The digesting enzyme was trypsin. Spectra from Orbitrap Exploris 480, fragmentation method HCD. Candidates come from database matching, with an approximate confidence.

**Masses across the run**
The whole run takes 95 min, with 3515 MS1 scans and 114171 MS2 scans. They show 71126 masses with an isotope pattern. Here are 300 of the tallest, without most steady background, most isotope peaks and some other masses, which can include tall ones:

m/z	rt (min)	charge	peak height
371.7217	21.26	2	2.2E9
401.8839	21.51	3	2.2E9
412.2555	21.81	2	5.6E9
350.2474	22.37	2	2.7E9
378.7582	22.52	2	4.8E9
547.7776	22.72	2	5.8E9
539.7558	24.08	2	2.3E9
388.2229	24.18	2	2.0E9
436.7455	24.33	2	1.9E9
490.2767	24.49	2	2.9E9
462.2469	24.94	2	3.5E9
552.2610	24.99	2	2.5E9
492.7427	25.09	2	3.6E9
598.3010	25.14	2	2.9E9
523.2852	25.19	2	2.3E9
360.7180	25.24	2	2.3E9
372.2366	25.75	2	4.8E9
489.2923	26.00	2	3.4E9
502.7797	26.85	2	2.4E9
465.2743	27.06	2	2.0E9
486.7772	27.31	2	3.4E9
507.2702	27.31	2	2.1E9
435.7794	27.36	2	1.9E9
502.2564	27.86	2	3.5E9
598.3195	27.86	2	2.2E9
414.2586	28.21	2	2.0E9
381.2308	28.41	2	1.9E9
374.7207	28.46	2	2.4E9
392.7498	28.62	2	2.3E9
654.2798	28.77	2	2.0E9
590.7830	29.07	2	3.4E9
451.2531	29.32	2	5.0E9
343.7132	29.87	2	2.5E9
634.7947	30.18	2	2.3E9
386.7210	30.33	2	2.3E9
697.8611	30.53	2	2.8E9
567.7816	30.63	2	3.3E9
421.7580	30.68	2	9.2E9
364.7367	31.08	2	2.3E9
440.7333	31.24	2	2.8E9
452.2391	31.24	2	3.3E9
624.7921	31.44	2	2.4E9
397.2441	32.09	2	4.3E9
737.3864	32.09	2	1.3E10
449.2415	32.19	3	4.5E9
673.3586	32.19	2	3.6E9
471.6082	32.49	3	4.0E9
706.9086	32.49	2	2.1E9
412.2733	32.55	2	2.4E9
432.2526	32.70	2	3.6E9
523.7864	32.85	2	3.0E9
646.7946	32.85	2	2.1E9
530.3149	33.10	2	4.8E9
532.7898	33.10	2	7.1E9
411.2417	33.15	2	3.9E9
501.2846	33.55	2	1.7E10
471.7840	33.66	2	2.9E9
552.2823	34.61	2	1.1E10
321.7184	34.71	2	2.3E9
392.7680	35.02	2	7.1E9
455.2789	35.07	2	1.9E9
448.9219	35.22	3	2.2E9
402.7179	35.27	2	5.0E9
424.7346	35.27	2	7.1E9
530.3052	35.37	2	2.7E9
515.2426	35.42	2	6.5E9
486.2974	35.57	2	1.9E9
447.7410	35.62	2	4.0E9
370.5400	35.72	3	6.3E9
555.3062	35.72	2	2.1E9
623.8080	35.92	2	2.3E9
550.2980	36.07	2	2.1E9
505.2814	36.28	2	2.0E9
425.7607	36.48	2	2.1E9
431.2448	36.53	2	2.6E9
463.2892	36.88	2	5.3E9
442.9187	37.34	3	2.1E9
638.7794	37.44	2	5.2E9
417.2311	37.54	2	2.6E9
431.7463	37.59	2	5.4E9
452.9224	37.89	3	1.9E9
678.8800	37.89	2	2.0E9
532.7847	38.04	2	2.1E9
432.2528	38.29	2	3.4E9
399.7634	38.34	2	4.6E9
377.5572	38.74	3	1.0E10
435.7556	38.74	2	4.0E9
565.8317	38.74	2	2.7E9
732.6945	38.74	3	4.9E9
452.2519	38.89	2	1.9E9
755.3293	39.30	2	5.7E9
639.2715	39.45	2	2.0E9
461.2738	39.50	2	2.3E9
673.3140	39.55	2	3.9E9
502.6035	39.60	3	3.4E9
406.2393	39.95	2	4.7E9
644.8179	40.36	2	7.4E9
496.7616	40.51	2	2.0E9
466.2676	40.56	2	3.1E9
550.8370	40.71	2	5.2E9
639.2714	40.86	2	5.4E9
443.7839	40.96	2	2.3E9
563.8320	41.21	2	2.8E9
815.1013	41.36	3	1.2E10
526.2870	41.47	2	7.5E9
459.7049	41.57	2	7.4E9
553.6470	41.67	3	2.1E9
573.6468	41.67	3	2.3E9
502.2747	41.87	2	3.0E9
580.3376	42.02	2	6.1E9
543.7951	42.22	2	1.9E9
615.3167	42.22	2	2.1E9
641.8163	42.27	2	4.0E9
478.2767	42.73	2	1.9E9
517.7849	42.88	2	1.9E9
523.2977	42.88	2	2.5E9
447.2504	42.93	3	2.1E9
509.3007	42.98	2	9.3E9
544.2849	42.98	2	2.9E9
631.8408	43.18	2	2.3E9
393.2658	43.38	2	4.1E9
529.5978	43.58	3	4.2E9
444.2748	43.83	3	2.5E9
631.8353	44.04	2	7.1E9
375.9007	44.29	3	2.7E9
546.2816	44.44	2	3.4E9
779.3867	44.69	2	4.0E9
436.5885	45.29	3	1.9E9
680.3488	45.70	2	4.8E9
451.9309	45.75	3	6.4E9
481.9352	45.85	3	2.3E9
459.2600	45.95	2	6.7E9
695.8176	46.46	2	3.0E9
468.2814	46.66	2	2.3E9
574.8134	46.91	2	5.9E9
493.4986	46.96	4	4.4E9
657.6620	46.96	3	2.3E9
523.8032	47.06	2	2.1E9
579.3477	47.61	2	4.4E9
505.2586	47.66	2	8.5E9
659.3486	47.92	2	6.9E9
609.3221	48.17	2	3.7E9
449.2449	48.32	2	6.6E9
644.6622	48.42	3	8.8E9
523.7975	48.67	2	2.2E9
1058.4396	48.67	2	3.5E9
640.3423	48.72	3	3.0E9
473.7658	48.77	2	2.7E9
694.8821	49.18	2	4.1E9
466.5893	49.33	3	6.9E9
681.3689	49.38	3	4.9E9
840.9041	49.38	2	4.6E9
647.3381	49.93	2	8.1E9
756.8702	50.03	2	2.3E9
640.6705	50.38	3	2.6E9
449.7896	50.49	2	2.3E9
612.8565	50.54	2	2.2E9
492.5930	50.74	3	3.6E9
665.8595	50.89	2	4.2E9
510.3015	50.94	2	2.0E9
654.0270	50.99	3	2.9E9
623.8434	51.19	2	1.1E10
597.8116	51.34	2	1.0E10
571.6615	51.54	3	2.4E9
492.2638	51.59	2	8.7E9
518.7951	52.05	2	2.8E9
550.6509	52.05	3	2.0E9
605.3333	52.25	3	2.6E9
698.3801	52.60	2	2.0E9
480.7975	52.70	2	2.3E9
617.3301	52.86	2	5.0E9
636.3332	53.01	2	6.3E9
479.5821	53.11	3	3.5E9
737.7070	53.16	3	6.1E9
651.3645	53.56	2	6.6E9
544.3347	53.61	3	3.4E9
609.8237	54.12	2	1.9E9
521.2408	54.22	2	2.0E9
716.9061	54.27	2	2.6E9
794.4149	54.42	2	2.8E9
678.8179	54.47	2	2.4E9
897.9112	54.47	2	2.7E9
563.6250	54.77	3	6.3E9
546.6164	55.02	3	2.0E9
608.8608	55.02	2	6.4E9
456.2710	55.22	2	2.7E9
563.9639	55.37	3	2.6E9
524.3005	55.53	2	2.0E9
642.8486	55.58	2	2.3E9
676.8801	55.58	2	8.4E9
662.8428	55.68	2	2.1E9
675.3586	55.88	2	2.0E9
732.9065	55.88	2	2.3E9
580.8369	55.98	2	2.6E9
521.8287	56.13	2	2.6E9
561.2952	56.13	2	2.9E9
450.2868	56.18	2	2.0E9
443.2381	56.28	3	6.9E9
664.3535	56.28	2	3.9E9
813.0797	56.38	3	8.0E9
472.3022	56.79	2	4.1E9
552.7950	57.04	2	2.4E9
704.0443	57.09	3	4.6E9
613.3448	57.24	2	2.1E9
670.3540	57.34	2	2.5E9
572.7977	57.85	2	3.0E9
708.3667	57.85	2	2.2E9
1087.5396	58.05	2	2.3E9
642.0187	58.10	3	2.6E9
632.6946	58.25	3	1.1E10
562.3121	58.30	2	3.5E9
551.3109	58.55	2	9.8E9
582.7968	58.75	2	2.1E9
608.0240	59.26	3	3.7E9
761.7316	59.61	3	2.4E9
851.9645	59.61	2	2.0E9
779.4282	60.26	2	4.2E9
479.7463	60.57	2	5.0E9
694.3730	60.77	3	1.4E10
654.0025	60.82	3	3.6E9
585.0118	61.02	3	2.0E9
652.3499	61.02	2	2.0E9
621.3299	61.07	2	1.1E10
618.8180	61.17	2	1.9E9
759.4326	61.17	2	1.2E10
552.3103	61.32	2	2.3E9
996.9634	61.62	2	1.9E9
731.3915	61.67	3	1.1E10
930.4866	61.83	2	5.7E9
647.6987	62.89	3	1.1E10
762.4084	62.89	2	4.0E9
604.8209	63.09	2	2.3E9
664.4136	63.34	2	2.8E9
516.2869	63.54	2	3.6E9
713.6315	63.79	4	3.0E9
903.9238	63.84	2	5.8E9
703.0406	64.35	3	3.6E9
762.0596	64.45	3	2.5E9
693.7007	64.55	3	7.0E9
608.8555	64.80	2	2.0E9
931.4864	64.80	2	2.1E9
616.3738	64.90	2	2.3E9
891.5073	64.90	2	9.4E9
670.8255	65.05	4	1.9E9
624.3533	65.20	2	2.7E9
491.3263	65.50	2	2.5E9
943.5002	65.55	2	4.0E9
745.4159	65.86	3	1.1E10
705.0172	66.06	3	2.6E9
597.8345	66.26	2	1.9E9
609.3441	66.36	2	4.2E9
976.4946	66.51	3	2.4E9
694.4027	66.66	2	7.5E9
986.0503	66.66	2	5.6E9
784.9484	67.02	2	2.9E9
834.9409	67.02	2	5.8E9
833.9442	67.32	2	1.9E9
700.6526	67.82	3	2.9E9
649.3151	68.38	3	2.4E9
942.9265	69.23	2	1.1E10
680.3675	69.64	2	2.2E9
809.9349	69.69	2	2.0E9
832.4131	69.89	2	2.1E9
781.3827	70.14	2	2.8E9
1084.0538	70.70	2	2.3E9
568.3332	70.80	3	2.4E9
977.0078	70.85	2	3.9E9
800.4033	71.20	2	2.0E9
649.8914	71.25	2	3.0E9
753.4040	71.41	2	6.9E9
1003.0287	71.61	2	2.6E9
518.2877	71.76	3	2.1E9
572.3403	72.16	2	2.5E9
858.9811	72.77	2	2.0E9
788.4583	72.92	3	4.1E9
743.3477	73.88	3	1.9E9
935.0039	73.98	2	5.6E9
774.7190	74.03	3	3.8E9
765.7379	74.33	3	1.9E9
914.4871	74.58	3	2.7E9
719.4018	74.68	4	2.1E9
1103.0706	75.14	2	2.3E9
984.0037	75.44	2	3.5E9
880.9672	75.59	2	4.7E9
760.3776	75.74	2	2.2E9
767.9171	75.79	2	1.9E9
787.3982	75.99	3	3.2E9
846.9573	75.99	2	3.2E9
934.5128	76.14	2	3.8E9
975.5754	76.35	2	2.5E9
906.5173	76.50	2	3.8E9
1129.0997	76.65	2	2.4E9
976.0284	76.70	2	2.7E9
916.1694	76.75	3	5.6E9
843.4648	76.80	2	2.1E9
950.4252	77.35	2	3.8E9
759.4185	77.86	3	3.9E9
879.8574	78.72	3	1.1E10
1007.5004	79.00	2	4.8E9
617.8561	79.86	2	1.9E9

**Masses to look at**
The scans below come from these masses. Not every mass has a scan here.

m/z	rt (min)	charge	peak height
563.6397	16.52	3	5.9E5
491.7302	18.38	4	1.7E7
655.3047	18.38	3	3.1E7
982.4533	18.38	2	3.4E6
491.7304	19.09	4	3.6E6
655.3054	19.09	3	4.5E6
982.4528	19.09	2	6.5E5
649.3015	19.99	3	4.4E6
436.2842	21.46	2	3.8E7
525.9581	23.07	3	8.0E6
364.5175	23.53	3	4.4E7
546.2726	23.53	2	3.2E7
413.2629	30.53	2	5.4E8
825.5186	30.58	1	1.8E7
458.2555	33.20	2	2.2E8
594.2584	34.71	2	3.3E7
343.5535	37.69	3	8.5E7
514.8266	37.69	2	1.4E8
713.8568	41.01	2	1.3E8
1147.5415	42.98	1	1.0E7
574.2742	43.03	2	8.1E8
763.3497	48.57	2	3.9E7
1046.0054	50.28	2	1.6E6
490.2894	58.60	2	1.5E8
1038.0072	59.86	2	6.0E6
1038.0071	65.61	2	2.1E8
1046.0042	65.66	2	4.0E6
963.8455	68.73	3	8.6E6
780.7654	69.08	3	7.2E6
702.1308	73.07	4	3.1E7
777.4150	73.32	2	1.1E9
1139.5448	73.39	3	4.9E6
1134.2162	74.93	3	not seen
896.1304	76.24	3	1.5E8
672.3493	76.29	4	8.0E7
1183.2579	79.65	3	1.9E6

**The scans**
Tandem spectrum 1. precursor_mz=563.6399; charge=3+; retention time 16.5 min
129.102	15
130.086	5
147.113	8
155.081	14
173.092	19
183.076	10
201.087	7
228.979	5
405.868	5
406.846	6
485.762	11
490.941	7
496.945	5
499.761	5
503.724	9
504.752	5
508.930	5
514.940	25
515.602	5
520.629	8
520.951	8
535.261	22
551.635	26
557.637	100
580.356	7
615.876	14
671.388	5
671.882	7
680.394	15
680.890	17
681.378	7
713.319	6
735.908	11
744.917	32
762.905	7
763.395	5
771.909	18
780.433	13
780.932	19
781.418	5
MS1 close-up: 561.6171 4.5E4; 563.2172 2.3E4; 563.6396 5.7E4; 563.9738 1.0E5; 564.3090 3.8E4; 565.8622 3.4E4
Top hit: no peptide assigned

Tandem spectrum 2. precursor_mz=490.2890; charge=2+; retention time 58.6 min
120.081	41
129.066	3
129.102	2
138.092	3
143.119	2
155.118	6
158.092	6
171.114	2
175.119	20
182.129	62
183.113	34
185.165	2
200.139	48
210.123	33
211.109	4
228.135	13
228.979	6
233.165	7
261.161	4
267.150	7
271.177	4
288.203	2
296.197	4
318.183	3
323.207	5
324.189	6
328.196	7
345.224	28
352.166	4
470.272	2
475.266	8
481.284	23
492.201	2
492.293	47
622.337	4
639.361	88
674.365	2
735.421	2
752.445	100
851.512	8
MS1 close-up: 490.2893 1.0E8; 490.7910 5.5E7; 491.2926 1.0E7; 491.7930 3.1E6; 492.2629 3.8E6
Top hit: QVIFFGLR
Assignment confidence: very high
Not ruled out: none
Assignments:
y1 175.119
y2 288.203
y3 345.224
y4 492.293
y5 639.361
y6 752.445
y7 851.512
b2 228.135
y1-NH3 158.092
y2-NH3 271.177
y3-NH3 328.196
y4-NH3 475.266
y5-NH3 622.337
y6-NH3 735.421
b2-H2O 210.123
b2-NH3 211.109
b3-H2O 323.207
b3-NH3 324.189
b4-H2O 470.272
b6-H2O 674.365
a2 200.139
precursor-H2O^2+ 481.284
GL-CO internal 143.119
GL internal 171.114
IF-CO internal 233.165
IF internal 261.161
FGL internal 318.183
FFG internal 352.166
imm F 120.081

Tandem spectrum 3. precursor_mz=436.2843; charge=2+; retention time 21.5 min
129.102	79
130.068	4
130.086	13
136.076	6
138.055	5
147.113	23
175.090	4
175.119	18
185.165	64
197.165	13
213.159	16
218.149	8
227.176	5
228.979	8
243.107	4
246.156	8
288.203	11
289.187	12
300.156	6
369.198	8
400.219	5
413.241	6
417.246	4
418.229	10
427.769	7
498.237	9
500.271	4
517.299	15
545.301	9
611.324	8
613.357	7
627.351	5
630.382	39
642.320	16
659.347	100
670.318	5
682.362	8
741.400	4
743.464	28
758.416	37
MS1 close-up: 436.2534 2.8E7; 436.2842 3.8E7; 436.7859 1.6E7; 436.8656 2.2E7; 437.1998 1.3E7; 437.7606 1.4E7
Top hit: KLLVEAAK
Assignment confidence: very high
Not ruled out: none
Assignments:
y1 147.113
y2 218.149
y3 289.187
y4 418.229
y5 517.299
y6 630.382
y7 743.464
y1-H2O 129.102
y1-NH3 130.086
y4-H2O 400.219
y5-NH3 500.271
y6-NH3 613.357
precursor-NH3^2+ 427.769
VEA internal 300.156
LVEA internal 413.241

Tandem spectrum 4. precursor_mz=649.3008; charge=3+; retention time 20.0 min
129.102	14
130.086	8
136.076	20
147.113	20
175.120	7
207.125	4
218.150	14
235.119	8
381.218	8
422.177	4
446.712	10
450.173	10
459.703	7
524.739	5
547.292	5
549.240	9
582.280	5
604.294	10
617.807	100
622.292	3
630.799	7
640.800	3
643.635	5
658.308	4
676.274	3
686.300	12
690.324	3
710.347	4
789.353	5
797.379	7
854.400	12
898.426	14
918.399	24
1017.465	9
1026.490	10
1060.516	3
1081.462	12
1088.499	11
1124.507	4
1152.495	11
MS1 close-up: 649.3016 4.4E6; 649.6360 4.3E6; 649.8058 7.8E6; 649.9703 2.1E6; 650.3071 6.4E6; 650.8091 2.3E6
Top hit: ADGS[Dehydrated]HVHPHQTSYGISDR
Assignment confidence: low
Not ruled out: AD[Dehydrated]GSHVHPHQTSYGISDR [very low]
Assignments under the best match:
y1 175.120
y6 710.347
y7 797.379
y8 898.426
y9 1026.490
y10^2+ 582.280
y11^2+ 630.799
b5 450.173
b6 549.240
b7 686.300
b10^2+ 524.739
y11-NH3^2+ 622.292
y12-H2O^2+ 690.324
a5 422.177
a7 658.308
imm Y 136.076

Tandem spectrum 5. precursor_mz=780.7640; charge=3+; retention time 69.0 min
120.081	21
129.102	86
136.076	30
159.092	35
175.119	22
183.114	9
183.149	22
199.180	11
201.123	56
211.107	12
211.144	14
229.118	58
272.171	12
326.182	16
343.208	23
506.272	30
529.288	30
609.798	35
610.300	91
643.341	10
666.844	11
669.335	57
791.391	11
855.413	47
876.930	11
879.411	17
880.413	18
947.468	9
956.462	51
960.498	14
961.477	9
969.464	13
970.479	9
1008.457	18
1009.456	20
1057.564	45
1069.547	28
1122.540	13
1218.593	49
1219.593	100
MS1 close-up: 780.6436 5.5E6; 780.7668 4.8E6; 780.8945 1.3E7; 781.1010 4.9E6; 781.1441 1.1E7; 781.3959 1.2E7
Top hit: GNKLESDLSILLPPYTGNPALK
Assignment confidence: low
Not ruled out: none
Assignments:
y9 960.498
b10 1057.564
b10^2+ 529.288
y1-H2O 129.102
a3 272.171
imm Y 136.076

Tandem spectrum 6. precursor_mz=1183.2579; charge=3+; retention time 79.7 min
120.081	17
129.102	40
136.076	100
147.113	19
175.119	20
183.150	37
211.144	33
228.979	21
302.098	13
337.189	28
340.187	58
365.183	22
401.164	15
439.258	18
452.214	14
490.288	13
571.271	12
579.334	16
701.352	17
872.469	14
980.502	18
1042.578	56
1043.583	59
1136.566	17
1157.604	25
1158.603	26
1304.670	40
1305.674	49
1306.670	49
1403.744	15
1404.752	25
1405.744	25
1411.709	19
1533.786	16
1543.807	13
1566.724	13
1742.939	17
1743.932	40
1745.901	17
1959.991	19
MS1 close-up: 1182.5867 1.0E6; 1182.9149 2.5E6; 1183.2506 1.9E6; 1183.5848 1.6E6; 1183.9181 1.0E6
Top hit: EGDVVASASTSMATYLGYPLEVFDPNEIVETIK selected as M+2
Assignment confidence: high
Not ruled out: none
Assignments:
y1 147.113
y4 490.288
y9 1042.578
y10 1157.604
y11 1304.670
y12 1403.744
b3 302.098
b4 401.164
b6 571.271
y1-H2O 129.102
PLE internal 340.187
PLEV internal 439.258
PLEVFD internal 701.352
imm F 120.081
imm Y 136.076
y9 iso1 1043.583
y10 iso1 1158.603
y11 iso1 1305.674
y11 iso2 1306.670
y12 iso1 1404.752
y12 iso2 1405.744

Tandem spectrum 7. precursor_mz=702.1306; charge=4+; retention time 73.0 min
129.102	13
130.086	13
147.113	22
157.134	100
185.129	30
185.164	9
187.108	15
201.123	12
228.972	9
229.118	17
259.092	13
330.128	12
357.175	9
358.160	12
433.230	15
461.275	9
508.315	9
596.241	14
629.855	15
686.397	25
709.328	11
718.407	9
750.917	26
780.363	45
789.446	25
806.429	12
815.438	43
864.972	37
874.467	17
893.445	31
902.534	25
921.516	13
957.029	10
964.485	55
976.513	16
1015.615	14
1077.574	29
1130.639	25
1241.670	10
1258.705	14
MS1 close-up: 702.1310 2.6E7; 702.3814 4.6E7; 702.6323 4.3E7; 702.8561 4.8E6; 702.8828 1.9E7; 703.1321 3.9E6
Top hit: AINTDHQIAIVEELQDIIAK[Methyl]DNSIK
Assignment confidence: low
Not ruled out: AINTDHQIAIVEELQDIIAKD[Methyl]NSIK [very low]
Assignments under the best match:
y1 147.113
y4 461.275
y6 718.407
y7 789.446
y8 902.534
y9 1015.615
y9^2+ 508.315
y10 1130.639
y11 1258.705
y11^2+ 629.855
y12^2+ 686.397
y13^2+ 750.917
y14^2+ 815.438
y15^2+ 864.972
y16^2+ 921.516
y17^2+ 957.029
y23^3+ 874.467
b2 185.129
b7 780.363
b8 893.445
b9 964.485
b10 1077.574
y1-H2O 129.102
y1-NH3 130.086
y11-NH3 1241.670
y14-H2O^2+ 806.429
a2 157.134
SI internal 201.123
VE internal 229.118
EE internal 259.092
LQD internal 357.175
VEE internal 358.160

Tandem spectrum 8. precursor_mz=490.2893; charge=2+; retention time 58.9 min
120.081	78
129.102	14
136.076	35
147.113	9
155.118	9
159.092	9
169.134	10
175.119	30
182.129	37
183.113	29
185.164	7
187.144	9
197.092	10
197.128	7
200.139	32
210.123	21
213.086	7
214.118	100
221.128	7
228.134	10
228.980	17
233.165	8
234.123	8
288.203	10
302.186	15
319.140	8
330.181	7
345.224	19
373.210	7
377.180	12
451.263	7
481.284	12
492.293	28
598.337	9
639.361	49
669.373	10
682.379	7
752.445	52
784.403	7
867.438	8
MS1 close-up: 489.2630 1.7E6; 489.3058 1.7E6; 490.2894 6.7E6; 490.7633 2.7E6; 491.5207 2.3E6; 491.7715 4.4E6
Same precursor as scan 2 and at about the same time. Shared peaks include scan 2's b2, y1, y2, y3, y4, y5 and y6.
Top hit: QVIFFGLR
Assignment confidence: very high
Not ruled out: none
Assignments:
y1 175.119
y2 288.203
y3 345.224
y4 492.293
y5 639.361
y6 752.445
b2 228.134
b2-H2O 210.123
a2 200.139
precursor-H2O^2+ 481.284
imm F 120.081

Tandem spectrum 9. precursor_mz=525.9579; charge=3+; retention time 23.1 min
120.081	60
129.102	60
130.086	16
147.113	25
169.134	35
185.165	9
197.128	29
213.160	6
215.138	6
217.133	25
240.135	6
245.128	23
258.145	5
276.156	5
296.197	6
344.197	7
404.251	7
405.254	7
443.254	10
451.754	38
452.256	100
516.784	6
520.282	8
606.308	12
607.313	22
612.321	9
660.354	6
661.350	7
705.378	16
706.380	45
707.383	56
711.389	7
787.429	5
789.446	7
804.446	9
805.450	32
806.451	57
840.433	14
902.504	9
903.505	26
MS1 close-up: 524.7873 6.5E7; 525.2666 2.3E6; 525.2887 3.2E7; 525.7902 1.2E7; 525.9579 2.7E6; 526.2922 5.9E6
Top hit: KEITDSIKETNAVK
Assignment confidence: high
Not ruled out: none
Assignments:
y1 147.113
y6 661.350
y7 789.446
b2 258.145
b7 787.429
y1-H2O 129.102
y1-NH3 130.086
y8-NH3^2+ 443.254
b2-H2O 240.135
b13-H2O^2+ 706.380
precursor-NH3^3+ 520.282

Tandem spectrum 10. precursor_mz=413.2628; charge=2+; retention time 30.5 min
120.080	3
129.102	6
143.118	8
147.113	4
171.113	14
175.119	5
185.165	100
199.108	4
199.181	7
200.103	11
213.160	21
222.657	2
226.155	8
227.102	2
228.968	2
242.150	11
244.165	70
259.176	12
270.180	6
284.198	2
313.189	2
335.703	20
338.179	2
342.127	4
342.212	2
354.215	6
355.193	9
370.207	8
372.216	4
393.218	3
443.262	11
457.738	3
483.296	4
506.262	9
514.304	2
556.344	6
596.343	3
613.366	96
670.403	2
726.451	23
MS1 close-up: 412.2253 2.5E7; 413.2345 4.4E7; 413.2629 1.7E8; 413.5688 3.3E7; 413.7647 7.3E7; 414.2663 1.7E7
Top hit: VLGLAQPK
Assignment confidence: high
Not ruled out: none
Assignments:
y1 147.113
y2 244.165
y4 443.262
y5 556.344
y6 613.366
y7 726.451
b2 213.160
b3 270.180
y1-H2O 129.102
y2-H2O 226.155
y3-H2O 354.215
y3-NH3 355.193
y6-NH3 596.343
a2 185.165
LG-CO internal 143.118
LG internal 171.113
AQ internal 200.103
GLA internal 242.150
LGL internal 284.198
LAQ internal 313.189
GLAQ internal 370.207

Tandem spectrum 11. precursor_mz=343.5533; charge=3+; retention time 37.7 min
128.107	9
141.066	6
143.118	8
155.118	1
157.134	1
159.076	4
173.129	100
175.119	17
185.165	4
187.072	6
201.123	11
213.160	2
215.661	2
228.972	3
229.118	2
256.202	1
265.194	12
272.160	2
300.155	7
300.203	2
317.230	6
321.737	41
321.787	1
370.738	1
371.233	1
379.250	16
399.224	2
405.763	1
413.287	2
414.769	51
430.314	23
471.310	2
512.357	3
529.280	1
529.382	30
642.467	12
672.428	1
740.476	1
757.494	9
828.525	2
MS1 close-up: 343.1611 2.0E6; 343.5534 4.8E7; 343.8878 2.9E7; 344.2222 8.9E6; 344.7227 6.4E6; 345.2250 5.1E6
Top hit: SIADIVIK[Methyl]R
Assignment confidence: high
Not ruled out: none
Assignments:
y1 175.119
y2 317.230
y3 430.314
y3^2+ 215.661
y4 529.382
y4^2+ 265.194
y5 642.467
y5^2+ 321.737
y6 757.494
y6^2+ 379.250
y7 828.525
y7^2+ 414.769
y8^2+ 471.310
b2 201.123
b3 272.160
y2-NH3 300.203
y3-NH3 413.287
y4-NH3 512.357
y6-NH3^2+ 370.738
y7-H2O^2+ 405.763
a2 173.129
AD-CO internal 159.076
IV-CO internal 185.165
AD internal 187.072
IV internal 213.160
DI internal 229.118
IK[Methyl] internal 256.202
IAD internal 300.155
ADIV internal 399.224

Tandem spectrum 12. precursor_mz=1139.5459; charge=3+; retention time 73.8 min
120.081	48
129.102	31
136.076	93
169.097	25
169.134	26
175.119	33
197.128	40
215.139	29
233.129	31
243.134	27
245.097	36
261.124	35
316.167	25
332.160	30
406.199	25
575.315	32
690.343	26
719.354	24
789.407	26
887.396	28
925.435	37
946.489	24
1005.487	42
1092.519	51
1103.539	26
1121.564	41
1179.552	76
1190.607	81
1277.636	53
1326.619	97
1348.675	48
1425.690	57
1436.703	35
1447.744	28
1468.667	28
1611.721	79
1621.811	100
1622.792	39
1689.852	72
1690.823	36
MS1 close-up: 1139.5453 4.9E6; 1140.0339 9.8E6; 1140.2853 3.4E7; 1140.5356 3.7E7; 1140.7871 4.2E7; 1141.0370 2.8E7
Top hit: EIYLSAMMDRETGNPM[Oxidation]IVASPFGGINIEESK selected as M+1
Assignment confidence: moderate
Not ruled out: EIYLSAM[Oxidation]MDRETGNPMIVASPFGGINIEESK selected as M+1 [very low]; EIYLSAMM[Oxidation]DRETGNPMIVASPFGGINIEESK selected as M+1 [very low]
Assignments under the best match:
y6 719.354
y9 946.489
y11 1190.607
y12 1277.636
y13 1348.675
y14 1447.744
y21^2+ 1103.539
b2 243.134
b3 406.199
b14 1611.721
y1-H2O 129.102
y16-H2O 1689.852
y16-NH3 1690.823
a2 215.139
PM[Oxidation] internal 245.097
SPF internal 332.160
imm F 120.081
imm Y 136.076

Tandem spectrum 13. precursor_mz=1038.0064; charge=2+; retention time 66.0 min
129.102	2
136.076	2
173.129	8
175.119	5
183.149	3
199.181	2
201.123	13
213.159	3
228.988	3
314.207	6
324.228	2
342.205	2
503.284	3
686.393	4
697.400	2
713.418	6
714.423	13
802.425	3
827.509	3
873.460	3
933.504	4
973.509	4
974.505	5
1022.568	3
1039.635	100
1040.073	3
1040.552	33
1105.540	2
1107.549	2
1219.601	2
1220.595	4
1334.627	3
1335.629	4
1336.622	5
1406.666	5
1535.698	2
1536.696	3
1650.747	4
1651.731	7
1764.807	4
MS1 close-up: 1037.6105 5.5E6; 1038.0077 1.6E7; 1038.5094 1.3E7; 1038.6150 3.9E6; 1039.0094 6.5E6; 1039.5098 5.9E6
Top hit: TVLLDEADNMTADAQQALR
Assignment confidence: high
Not ruled out: none
Assignments:
y1 175.119
y6 686.393
y9 973.509
b2 201.123
b3 314.207
a2 173.129

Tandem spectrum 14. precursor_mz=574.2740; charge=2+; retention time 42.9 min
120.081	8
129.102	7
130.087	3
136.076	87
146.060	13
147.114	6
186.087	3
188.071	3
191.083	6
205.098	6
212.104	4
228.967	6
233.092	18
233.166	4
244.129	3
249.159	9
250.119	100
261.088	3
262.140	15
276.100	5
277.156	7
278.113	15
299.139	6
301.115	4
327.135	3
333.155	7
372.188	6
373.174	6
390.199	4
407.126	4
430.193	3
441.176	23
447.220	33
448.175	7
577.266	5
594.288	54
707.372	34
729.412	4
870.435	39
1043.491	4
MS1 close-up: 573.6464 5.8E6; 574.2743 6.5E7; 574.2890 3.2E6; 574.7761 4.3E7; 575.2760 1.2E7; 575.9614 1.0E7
Top hit: NYYIFGQDK
Assignment confidence: very high
Not ruled out: none
Assignments:
y1 147.114
y2 262.140
y3 390.199
y4 447.220
y5 594.288
y6 707.372
y7 870.435
b2 278.113
b3 441.176
y1-H2O 129.102
y1-NH3 130.087
y2-H2O 244.129
y3-H2O 372.188
y3-NH3 373.174
y4-NH3 430.193
y5-NH3 577.266
b2-NH3 261.088
a2 250.119
GQ internal 186.087
FG internal 205.098
YI-CO internal 249.159
YI internal 277.156
YY-CO internal 299.139
GQD internal 301.115
YY internal 327.135
FGQ internal 333.155
imm F 120.081
imm Y 136.076

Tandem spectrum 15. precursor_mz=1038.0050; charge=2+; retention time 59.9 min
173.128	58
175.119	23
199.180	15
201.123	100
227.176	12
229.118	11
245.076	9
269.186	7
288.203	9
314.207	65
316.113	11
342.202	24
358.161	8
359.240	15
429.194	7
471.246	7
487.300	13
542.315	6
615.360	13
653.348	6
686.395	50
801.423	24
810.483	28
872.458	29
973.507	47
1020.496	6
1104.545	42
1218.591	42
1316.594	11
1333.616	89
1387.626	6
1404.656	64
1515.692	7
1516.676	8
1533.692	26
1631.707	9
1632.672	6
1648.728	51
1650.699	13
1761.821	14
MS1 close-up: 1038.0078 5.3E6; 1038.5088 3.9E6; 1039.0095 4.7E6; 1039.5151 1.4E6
The same precursor as scan 13, but 6 min earlier. The peaks in common include that scan's b2, b3, y1, y6 and y9.
Top hit: TVLLDEADNMTADAQQALR
Assignment confidence: very high
Not ruled out: none
Assignments:
y1 175.119
y2 288.203
y3 359.240
y4 487.300
y5 615.360
y6 686.395
y7 801.423
y8 872.458
y9 973.507
y10 1104.545
y11 1218.591
y12 1333.616
y13 1404.656
y14 1533.692
y15 1648.728
y16 1761.821
b2 201.123
b3 314.207
b5 542.315
y12-NH3 1316.594
y13-NH3 1387.626
y14-H2O 1515.692
y14-NH3 1516.676
y15-NH3 1631.707
b6-H2O 653.348
a2 173.128
LL-CO internal 199.180
LL internal 227.176
LD internal 229.118
DE internal 245.076
DEA internal 316.113
LLD internal 342.202
LDE internal 358.161
LLDE internal 471.246

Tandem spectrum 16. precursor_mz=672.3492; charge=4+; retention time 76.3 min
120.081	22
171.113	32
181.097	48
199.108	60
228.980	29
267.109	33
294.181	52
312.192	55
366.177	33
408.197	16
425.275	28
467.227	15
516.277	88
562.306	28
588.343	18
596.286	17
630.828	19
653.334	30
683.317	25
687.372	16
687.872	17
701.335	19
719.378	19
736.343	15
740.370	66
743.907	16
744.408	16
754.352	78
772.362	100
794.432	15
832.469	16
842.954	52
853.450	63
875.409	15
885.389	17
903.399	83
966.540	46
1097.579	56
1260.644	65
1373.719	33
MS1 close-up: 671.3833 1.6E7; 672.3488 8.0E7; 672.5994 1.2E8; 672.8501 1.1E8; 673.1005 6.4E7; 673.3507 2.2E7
Top hit: EHVTFSAMVPTILYMILSHPNASK
Assignment confidence: very high
Not ruled out: none
Assignments:
y5 516.277
y6 653.334
y7 740.370
y8 853.450
y9 966.540
y10 1097.579
y11 1260.644
y11^2+ 630.828
y12 1373.719
y12^2+ 687.372
y13^2+ 743.907
y14^2+ 794.432
y15^2+ 842.954
y15^3+ 562.306
b2 267.109
b3 366.177
b4 467.227
b6 701.335
b7 772.362
b8 903.399
b5-H2O 596.286
b6-H2O 683.317
b7-H2O 754.352
b8-H2O 885.389
a8 875.409
PT-CO internal 171.113
PT-H2O internal 181.097
PT internal 199.108
PTI-H2O internal 294.181
PTI internal 312.192
LYM internal 408.197
PTIL internal 425.275
PTILY internal 588.343
PTILYM internal 719.378
imm F 120.081
y12^2+ iso1 687.872
y13^2+ iso1 744.408

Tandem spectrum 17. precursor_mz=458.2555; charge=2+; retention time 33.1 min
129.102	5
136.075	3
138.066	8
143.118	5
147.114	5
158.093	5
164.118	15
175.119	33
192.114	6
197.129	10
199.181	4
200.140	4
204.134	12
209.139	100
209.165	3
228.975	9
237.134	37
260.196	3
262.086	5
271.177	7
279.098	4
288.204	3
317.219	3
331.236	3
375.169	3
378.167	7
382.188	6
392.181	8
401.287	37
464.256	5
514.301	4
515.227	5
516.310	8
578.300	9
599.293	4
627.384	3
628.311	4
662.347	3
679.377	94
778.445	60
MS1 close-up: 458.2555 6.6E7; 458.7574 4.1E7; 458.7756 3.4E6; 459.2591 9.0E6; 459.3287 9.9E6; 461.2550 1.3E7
Top hit: HVYDLLR
Assignment confidence: very high
Not ruled out: none
Assignments:
y1 175.119
y2 288.204
y3 401.287
y4 516.310
y5 679.377
y6 778.445
b2 237.134
b4 515.227
b5 628.311
y1-NH3 158.093
y2-NH3 271.177
y5-NH3 662.347
b3-H2O 382.188
a2 209.139
YD internal 279.098
VYD internal 378.167
YDL internal 392.181
imm Y 136.075

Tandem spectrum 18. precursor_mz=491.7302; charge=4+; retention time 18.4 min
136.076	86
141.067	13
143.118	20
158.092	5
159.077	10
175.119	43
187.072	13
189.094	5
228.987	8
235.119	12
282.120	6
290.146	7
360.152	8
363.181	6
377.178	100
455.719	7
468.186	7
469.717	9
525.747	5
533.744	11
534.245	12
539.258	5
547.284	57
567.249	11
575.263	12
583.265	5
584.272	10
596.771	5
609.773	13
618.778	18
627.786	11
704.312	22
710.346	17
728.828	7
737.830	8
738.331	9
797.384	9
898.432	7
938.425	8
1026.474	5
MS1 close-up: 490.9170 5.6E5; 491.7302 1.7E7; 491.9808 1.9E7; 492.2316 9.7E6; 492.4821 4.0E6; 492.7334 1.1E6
Top hit: ADGSHVHPHQTSYGISDR
Assignment confidence: very high
Not ruled out: none
Assignments:
y1 175.119
y2 290.146
y3 377.178
y3^2+ 189.094
y5 547.284
y6 710.346
y7 797.384
y8 898.432
y9 1026.474
b2 187.072
b5 468.186
b6 567.249
b7 704.312
b9 938.425
b9^2+ 469.717
b10^2+ 533.744
b11^2+ 584.272
b12^2+ 627.786
b14^2+ 737.830
y1-NH3 158.092
y3-NH3 360.152
b11-H2O^2+ 575.263
b12-H2O^2+ 618.778
b14-H2O^2+ 728.828
a2 159.077
a6 539.258
HP internal 235.119
GSH internal 282.120
PHQ internal 363.181
imm Y 136.076
b10^2+ iso1 534.245
b14^2+ iso1 738.331

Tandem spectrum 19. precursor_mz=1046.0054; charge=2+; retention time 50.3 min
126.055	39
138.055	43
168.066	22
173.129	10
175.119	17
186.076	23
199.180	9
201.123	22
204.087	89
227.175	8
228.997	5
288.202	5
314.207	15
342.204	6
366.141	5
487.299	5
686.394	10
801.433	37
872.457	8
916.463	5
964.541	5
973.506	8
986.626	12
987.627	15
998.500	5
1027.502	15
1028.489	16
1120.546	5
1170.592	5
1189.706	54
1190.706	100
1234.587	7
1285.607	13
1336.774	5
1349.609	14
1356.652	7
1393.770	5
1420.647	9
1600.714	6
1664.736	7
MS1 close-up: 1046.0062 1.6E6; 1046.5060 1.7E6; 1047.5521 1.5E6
Against scan 13, the neutral mass is about 16.00 Da heavier. Shared peaks include that scan's b2, b3, y1, y6 and y9.
Top hit: TVLLDEADNM[Oxidation]TADAQQALR
Assignment confidence: very high
Not ruled out: none
Assignments:
y1 175.119
y2 288.202
y4 487.299
y6 686.394
y8 872.457
y9 973.506
y10 1120.546
y11 1234.587
y12 1349.609
y13 1420.647
b2 201.123
b3 314.207
y11-CH4SO 1170.592
y12-CH4SO 1285.607
y13-CH4SO 1356.652
y15-CH4SO 1600.714
a2 173.129
LLD internal 342.204

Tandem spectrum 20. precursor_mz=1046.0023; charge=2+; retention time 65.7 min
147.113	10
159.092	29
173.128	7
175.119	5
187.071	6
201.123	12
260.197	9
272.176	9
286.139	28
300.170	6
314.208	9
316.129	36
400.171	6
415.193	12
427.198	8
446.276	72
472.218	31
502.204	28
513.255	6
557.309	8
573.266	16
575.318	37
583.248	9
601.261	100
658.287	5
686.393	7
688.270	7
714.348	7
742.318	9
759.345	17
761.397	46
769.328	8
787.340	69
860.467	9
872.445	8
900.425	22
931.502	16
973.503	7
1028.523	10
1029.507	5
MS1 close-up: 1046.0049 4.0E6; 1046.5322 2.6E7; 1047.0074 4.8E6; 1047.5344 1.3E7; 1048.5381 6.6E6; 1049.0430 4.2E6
The same precursor as scan 19, but 15 min later. The peaks in common include scan 19's b2, b3, y1, y6 and y9.
Top hit: TVLLDEADNM[Oxidation]TADAQQALR
Assignment confidence: high
Not ruled out: none
Assignments:
y1 175.119
y6 686.393
y9 973.503
b2 201.123
b3 314.208
a2 173.128

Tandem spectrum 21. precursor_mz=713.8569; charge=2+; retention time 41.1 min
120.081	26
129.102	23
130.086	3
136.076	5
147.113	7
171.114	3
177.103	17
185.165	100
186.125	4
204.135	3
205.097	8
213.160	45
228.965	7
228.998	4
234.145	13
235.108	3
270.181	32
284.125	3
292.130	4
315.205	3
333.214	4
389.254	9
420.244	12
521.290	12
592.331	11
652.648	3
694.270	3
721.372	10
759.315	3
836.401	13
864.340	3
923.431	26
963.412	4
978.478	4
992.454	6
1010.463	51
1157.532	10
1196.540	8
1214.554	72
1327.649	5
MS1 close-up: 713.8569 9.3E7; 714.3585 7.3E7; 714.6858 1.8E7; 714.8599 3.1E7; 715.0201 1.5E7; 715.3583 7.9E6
Top hit: VLGFSSDEATSVSK
Assignment confidence: very high
Not ruled out: none
Assignments:
y1 147.113
y2 234.145
y3 333.214
y4 420.244
y5 521.290
y6 592.331
y7 721.372
y8 836.401
y9 923.431
y10 1010.463
y11 1157.532
y12 1214.554
y13 1327.649
b2 213.160
b3 270.181
y1-H2O 129.102
y1-NH3 130.086
y3-H2O 315.205
y10-H2O 992.454
y12-H2O 1196.540
a2 185.165
LG internal 171.114
GF-CO internal 177.103
GF internal 205.097
FS internal 235.108
GFS internal 292.130
imm F 120.081

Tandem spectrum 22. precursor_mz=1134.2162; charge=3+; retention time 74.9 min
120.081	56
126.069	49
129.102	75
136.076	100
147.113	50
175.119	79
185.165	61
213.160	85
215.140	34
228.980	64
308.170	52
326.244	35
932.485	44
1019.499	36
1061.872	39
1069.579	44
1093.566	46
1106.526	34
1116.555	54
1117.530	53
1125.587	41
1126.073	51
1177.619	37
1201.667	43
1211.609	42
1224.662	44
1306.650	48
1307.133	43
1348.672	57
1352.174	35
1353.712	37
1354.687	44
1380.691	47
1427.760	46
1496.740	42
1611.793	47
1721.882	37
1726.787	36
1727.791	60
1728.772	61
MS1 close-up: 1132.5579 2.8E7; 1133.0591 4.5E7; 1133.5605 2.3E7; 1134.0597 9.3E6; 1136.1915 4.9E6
Top hit: EIYLSAMMDRETGNPMIVASPFGGINIEESK selected as M+1
Assignment confidence: very low
Not ruled out: none
Assignments:
y1 147.113
y10 1093.566
y13 1348.672
y1-H2O 129.102
a2 215.140
imm F 120.081
imm Y 136.076

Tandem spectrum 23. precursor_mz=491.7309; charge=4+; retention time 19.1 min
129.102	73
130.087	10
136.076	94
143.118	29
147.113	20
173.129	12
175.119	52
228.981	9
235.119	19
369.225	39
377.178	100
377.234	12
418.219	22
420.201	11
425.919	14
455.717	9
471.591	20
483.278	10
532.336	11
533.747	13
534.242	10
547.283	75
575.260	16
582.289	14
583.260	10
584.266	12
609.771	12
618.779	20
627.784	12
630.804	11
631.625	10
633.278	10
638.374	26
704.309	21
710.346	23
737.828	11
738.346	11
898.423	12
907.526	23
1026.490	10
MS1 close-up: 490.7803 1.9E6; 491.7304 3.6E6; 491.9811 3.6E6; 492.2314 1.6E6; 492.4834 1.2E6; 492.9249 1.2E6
The same precursor as scan 18. The peaks in common include that scan's b12^2+, b14^2+, y1, y3, y5, y6, y8 and y9.
Top hit: ADGSHVHPHQTSYGISDR
Assignment confidence: very high
Not ruled out: none
Assignments:
y1 175.119
y3 377.178
y5 547.283
y6 710.346
y8 898.423
y9 1026.490
y11^2+ 630.804
y17^3+ 631.625
b7 704.309
b10^2+ 533.747
b11^2+ 584.266
b12^2+ 627.784
b14^2+ 737.828
b11-H2O^2+ 575.260
b12-H2O^2+ 618.779
HP internal 235.119
imm Y 136.076

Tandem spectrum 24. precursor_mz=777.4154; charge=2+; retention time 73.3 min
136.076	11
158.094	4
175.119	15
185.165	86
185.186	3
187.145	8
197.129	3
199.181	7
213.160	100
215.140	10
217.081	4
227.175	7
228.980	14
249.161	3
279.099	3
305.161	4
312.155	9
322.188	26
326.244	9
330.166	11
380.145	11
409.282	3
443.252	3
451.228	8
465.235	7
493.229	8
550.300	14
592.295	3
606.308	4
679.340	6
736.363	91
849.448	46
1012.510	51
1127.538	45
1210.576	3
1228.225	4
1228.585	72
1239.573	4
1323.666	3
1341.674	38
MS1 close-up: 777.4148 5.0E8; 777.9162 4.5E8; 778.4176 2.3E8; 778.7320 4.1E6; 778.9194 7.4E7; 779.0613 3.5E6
Top hit: VLLTDYIGEVEFR
Assignment confidence: very high
Not ruled out: none
Assignments:
y1 175.119
y2 322.188
y3 451.228
y4 550.300
y5 679.340
y6 736.363
y7 849.448
y8 1012.510
y9 1127.538
y10 1228.585
y11 1341.674
b2 213.160
b3 326.244
y1-NH3 158.094
y2-NH3 305.161
y10-H2O 1210.576
y11-H2O 1323.666
b4-H2O 409.282
a2 185.165
LT-CO internal 187.145
LT-H2O internal 197.129
LL-CO internal 199.181
LT internal 215.140
TD internal 217.081
LL internal 227.175
DY internal 279.099
LTD-H2O internal 312.155
LTD internal 330.166
TDY internal 380.145
LLTD internal 443.252
LTDY internal 493.229
imm Y 136.076

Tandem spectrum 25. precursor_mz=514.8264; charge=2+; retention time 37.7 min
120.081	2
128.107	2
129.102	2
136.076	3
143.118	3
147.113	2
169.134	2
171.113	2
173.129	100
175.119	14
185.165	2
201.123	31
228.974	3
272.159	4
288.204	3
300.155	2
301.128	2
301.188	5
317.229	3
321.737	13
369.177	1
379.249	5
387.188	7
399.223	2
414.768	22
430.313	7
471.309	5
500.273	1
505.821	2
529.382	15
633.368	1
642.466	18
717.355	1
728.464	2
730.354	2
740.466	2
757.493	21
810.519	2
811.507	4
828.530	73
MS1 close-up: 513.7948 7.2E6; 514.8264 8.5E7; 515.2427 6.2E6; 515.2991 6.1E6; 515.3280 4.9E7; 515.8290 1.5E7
Same neutral mass as scan 11, in a different charge state and at about the same time. The peaks in common include scan 11's y4, y5, y5^2+, y6, y6^2+, y7, y7^2+ and y8^2+.
Top hit: SIADIVIK[Methyl]R
Assignment confidence: high
Not ruled out: none
Assignments:
y1 175.119
y2 317.229
y3 430.313
y4 529.382
y5 642.466
y5^2+ 321.737
y6 757.493
y6^2+ 379.249
y7 828.530
y7^2+ 414.768
y8^2+ 471.309
b2 201.123
b3 272.159
b4 387.188
b5 500.273
y6-NH3 740.466
y7-H2O 810.519
y7-NH3 811.507
b4-H2O 369.177
a2 173.129
precursor-H2O^2+ 505.821
IAD internal 300.155
ADIV internal 399.223

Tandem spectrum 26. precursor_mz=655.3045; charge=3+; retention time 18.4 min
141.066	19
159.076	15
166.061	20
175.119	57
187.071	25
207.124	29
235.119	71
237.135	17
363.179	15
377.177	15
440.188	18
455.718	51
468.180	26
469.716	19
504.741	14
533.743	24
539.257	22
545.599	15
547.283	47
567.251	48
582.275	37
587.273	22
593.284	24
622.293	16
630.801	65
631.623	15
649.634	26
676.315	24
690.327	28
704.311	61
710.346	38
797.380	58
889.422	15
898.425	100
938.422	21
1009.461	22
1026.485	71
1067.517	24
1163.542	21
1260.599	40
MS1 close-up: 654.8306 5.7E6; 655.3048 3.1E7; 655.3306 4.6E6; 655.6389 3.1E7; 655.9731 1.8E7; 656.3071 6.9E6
The same neutral mass as scan 18, in a different charge state and at about the same time. Recurring here: that scan's b10^2+, y1, y3, y5, y6, y7, y8 and y9.
Top hit: ADGSHVHPHQTSYGISDR
Assignment confidence: very high
Not ruled out: none
Assignments:
y1 175.119
y3 377.177
y5 547.283
y6 710.346
y7 797.380
y8 898.425
y9 1026.485
y10 1163.542
y10^2+ 582.275
y11 1260.599
y11^2+ 630.801
y16^2+ 889.422
y16^3+ 593.284
y17^3+ 631.623
b2 187.071
b5 468.180
b6 567.251
b7 704.311
b9 938.422
b9^2+ 469.716
b10^2+ 533.743
y9-NH3 1009.461
y9-H2O^2+ 504.741
y11-NH3^2+ 622.293
y12-H2O^2+ 690.327
a2 159.076
a5 440.188
a6 539.257
a7 676.315
precursor-NH3^3+ 649.634
HP-CO internal 207.124
HP internal 235.119
HV internal 237.135
PHQ internal 363.179

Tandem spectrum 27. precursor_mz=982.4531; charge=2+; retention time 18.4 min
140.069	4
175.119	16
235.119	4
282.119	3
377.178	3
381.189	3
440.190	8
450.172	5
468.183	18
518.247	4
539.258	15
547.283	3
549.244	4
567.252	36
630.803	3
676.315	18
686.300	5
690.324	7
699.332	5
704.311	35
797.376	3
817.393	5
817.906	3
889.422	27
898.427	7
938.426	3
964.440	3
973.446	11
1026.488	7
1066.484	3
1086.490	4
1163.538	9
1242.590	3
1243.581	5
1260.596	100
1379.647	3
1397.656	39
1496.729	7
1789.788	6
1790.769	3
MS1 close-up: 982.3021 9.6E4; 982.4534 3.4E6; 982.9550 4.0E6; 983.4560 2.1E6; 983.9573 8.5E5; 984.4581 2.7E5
The same neutral mass as scan 26, at another charge and at about the same time. Shared peaks include scan 26's y5, y7, y8, y9, y10, y11, y11^2+ and y16^2+.
Top hit: ADGSHVHPHQTSYGISDR
Assignment confidence: very high
Not ruled out: none
Assignments:
y1 175.119
y3 377.178
y5 547.283
y7 797.376
y8 898.427
y9 1026.488
y10 1163.538
y11 1260.596
y11^2+ 630.803
y12 1397.656
y12^2+ 699.332
y13 1496.729
y14^2+ 817.393
y16^2+ 889.422
b5 468.183
b6 567.252
b7 704.311
b9 938.426
b10 1066.484
b17 1789.788
y11-H2O 1242.590
y11-NH3 1243.581
y12-H2O 1379.647
y12-H2O^2+ 690.324
b5-H2O 450.172
b6-H2O 549.244
b7-H2O 686.300
a5 440.190
a6 539.258
a7 676.315
precursor-H2O^2+ 973.446
HP internal 235.119
GSH internal 282.119
GSHV internal 381.189

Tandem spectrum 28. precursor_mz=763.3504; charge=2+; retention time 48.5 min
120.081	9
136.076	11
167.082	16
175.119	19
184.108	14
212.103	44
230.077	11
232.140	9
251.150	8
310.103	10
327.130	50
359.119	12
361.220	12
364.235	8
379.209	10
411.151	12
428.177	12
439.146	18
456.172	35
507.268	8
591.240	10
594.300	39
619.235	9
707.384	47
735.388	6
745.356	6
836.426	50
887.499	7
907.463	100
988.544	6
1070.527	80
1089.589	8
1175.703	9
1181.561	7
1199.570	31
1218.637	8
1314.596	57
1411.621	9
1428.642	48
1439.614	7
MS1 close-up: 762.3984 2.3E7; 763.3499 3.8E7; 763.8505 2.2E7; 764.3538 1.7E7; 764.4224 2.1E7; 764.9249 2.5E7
Top hit: PNDEYAELSQFGR
Assignment confidence: high
Not ruled out: PNDEYAEISQFGR [very low]
Assignments under the best match:
y1 175.119
y2 232.140
y3 379.209
y4 507.268
y5 594.300
y6 707.384
y7 836.426
y8 907.463
y9 1070.527
y10 1199.570
y11 1314.596
y12 1428.642
b2 212.103
b3 327.130
b4 456.172
b5 619.235
y10-H2O 1181.561
y12-NH3 1411.621
b3-NH3 310.103
b4-NH3 439.146
a2 184.108
a4 428.177
a5 591.240
ND internal 230.077
NDE internal 359.119
imm F 120.081
imm Y 136.076

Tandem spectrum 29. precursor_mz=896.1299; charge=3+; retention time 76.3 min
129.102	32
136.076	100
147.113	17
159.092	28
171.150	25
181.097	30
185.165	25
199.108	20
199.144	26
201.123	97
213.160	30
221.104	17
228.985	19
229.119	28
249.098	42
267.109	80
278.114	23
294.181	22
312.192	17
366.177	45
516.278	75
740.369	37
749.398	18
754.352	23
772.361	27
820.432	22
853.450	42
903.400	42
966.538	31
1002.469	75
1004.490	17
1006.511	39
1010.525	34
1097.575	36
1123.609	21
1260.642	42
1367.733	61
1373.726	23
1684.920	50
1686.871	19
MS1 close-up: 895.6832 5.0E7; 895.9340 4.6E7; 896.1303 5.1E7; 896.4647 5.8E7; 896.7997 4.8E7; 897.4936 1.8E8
The same neutral mass as scan 16, at another charge and at about the same time. Recurring here: that scan's b8, y5, y7, y8, y9, y10, y11 and y12.
Top hit: EHVTFSAMVPTILYMILSHPNASK
Assignment confidence: very high
Not ruled out: none
Assignments:
y1 147.113
y5 516.278
y7 740.369
y8 853.450
y9 966.538
y10 1097.575
y11 1260.642
y12 1373.726
y15 1684.920
b2 267.109
b3 366.177
b7 772.361
b8 903.400
b9 1002.469
y1-H2O 129.102
b2-H2O 249.098
b7-H2O 754.352
PT-H2O internal 181.097
PT internal 199.108
VT internal 201.123
PTI-H2O internal 294.181
PTI internal 312.192
imm Y 136.076

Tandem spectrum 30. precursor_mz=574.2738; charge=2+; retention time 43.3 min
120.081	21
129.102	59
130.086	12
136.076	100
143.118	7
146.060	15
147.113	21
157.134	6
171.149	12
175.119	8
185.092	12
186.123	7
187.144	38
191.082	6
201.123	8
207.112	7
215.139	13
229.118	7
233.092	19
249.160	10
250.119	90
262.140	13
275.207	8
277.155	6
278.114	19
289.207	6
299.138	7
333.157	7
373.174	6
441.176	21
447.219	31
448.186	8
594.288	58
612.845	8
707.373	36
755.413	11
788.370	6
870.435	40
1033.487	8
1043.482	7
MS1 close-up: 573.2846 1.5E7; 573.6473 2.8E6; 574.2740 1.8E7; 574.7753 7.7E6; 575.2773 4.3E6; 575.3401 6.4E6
The same precursor as scan 14 and at about the same time. The peaks in common include scan 14's b2, b3, y1, y2, y4, y5, y6 and y7.
Top hit: NYYIFGQDK
Assignment confidence: very high
Not ruled out: none
Assignments:
y1 147.113
y2 262.140
y4 447.219
y5 594.288
y6 707.373
y7 870.435
b2 278.114
b3 441.176
y1-H2O 129.102
y1-NH3 130.086
y3-NH3 373.174
a2 250.119
YI-CO internal 249.160
YI internal 277.155
FGQ internal 333.157
FGQD internal 448.186
imm F 120.081
imm Y 136.076

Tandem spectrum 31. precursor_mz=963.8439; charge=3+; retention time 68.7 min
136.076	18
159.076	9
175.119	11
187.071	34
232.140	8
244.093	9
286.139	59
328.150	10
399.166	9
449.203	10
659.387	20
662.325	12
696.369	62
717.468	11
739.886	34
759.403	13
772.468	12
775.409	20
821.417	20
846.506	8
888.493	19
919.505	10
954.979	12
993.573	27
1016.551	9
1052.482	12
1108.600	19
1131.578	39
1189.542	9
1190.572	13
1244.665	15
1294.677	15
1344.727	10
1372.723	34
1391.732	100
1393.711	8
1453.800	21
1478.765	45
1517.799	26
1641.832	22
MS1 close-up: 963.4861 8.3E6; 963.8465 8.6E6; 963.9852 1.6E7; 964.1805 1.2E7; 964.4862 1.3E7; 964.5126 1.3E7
Top hit: SGLILLDRAPYTSVLVHGFMLDEQGR selected as M+2
Assignment confidence: low
Not ruled out: none
Assignments:
y1 175.119
y2 232.140
y9 1052.482
y10 1189.542
y25-H2O^2+ 1391.732
imm Y 136.076

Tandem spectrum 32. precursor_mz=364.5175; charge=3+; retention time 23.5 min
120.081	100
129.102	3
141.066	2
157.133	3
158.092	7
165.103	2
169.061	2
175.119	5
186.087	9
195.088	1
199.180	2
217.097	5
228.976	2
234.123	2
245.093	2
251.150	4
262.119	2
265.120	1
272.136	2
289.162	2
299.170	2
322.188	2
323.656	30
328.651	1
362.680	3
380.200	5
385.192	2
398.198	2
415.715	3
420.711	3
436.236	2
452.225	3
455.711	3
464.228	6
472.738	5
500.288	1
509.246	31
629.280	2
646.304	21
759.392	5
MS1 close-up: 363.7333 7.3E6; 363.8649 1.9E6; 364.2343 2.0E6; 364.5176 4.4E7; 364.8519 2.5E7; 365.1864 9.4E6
Top hit: FNALHGYNR
Assignment confidence: very high
Not ruled out: none
Assignments:
y1 175.119
y2 289.162
y3 452.225
y4 509.246
y5 646.304
y5^2+ 323.656
y6 759.392
y6^2+ 380.200
y7^2+ 415.715
y8^2+ 472.738
b2 262.119
y1-NH3 158.092
y2-NH3 272.136
y5-NH3 629.280
y8-NH3^2+ 464.228
b2-NH3 245.093
a2 234.123
NA internal 186.087
HG internal 195.088
LH internal 251.150
NAL internal 299.170
ALH internal 322.188
imm F 120.081

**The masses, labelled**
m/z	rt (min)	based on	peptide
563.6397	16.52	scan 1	no label
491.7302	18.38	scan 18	ADGSHVHPHQTSYGISDR
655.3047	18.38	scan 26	ADGSHVHPHQTSYGISDR
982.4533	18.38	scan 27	ADGSHVHPHQTSYGISDR
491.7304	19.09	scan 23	ADGSHVHPHQTSYGISDR
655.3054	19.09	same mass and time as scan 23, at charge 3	ADGSHVHPHQTSYGISDR
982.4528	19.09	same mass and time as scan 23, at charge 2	ADGSHVHPHQTSYGISDR
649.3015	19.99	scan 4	ADGS[Dehydrated]HVHPHQTSYGISDR (site uncertain)
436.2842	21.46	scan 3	KLLVEAAK
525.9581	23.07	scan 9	KEITDSIKETNAVK
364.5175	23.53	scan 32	FNALHGYNR
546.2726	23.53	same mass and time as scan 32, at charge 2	FNALHGYNR
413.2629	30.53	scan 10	VLGLAQPK
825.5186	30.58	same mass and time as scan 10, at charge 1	VLGLAQPK
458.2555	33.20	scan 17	HVYDLLR
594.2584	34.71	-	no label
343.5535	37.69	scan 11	SIADIVIK[Methyl]R
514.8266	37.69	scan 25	SIADIVIK[Methyl]R
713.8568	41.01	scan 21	VLGFSSDEATSVSK
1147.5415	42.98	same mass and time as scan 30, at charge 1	NYYIFGQDK
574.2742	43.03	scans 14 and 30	NYYIFGQDK
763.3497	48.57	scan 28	PNDEYAELSQFGR
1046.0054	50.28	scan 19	TVLLDEADNM[Oxidation]TADAQQALR
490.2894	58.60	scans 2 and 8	QVIFFGLR
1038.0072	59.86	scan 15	TVLLDEADNMTADAQQALR
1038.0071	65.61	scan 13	TVLLDEADNMTADAQQALR
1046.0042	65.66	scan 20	TVLLDEADNM[Oxidation]TADAQQALR
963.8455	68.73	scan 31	SGLILLDRAPYTSVLVHGFMLDEQGR selected as M+2 (uncertain)
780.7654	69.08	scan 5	GNKLESDLSILLPPYTGNPALK (only a guess)
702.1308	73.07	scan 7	AINTDHQIAIVEELQDIIAK[Methyl]DNSIK (site uncertain)
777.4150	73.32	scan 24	VLLTDYIGEVEFR
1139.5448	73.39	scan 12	EIYLSAMMDRETGNPM[Oxidation]IVASPFGGINIEESK selected as M+1 (site uncertain)
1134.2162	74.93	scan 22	EIYLSAMMDRETGNPMIVASPFGGINIEESK selected as M+1 (only a guess)
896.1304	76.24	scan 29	EHVTFSAMVPTILYMILSHPNASK
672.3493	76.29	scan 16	EHVTFSAMVPTILYMILSHPNASK
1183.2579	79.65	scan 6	EGDVVASASTSMATYLGYPLEVFDPNEIVETIK selected as M+2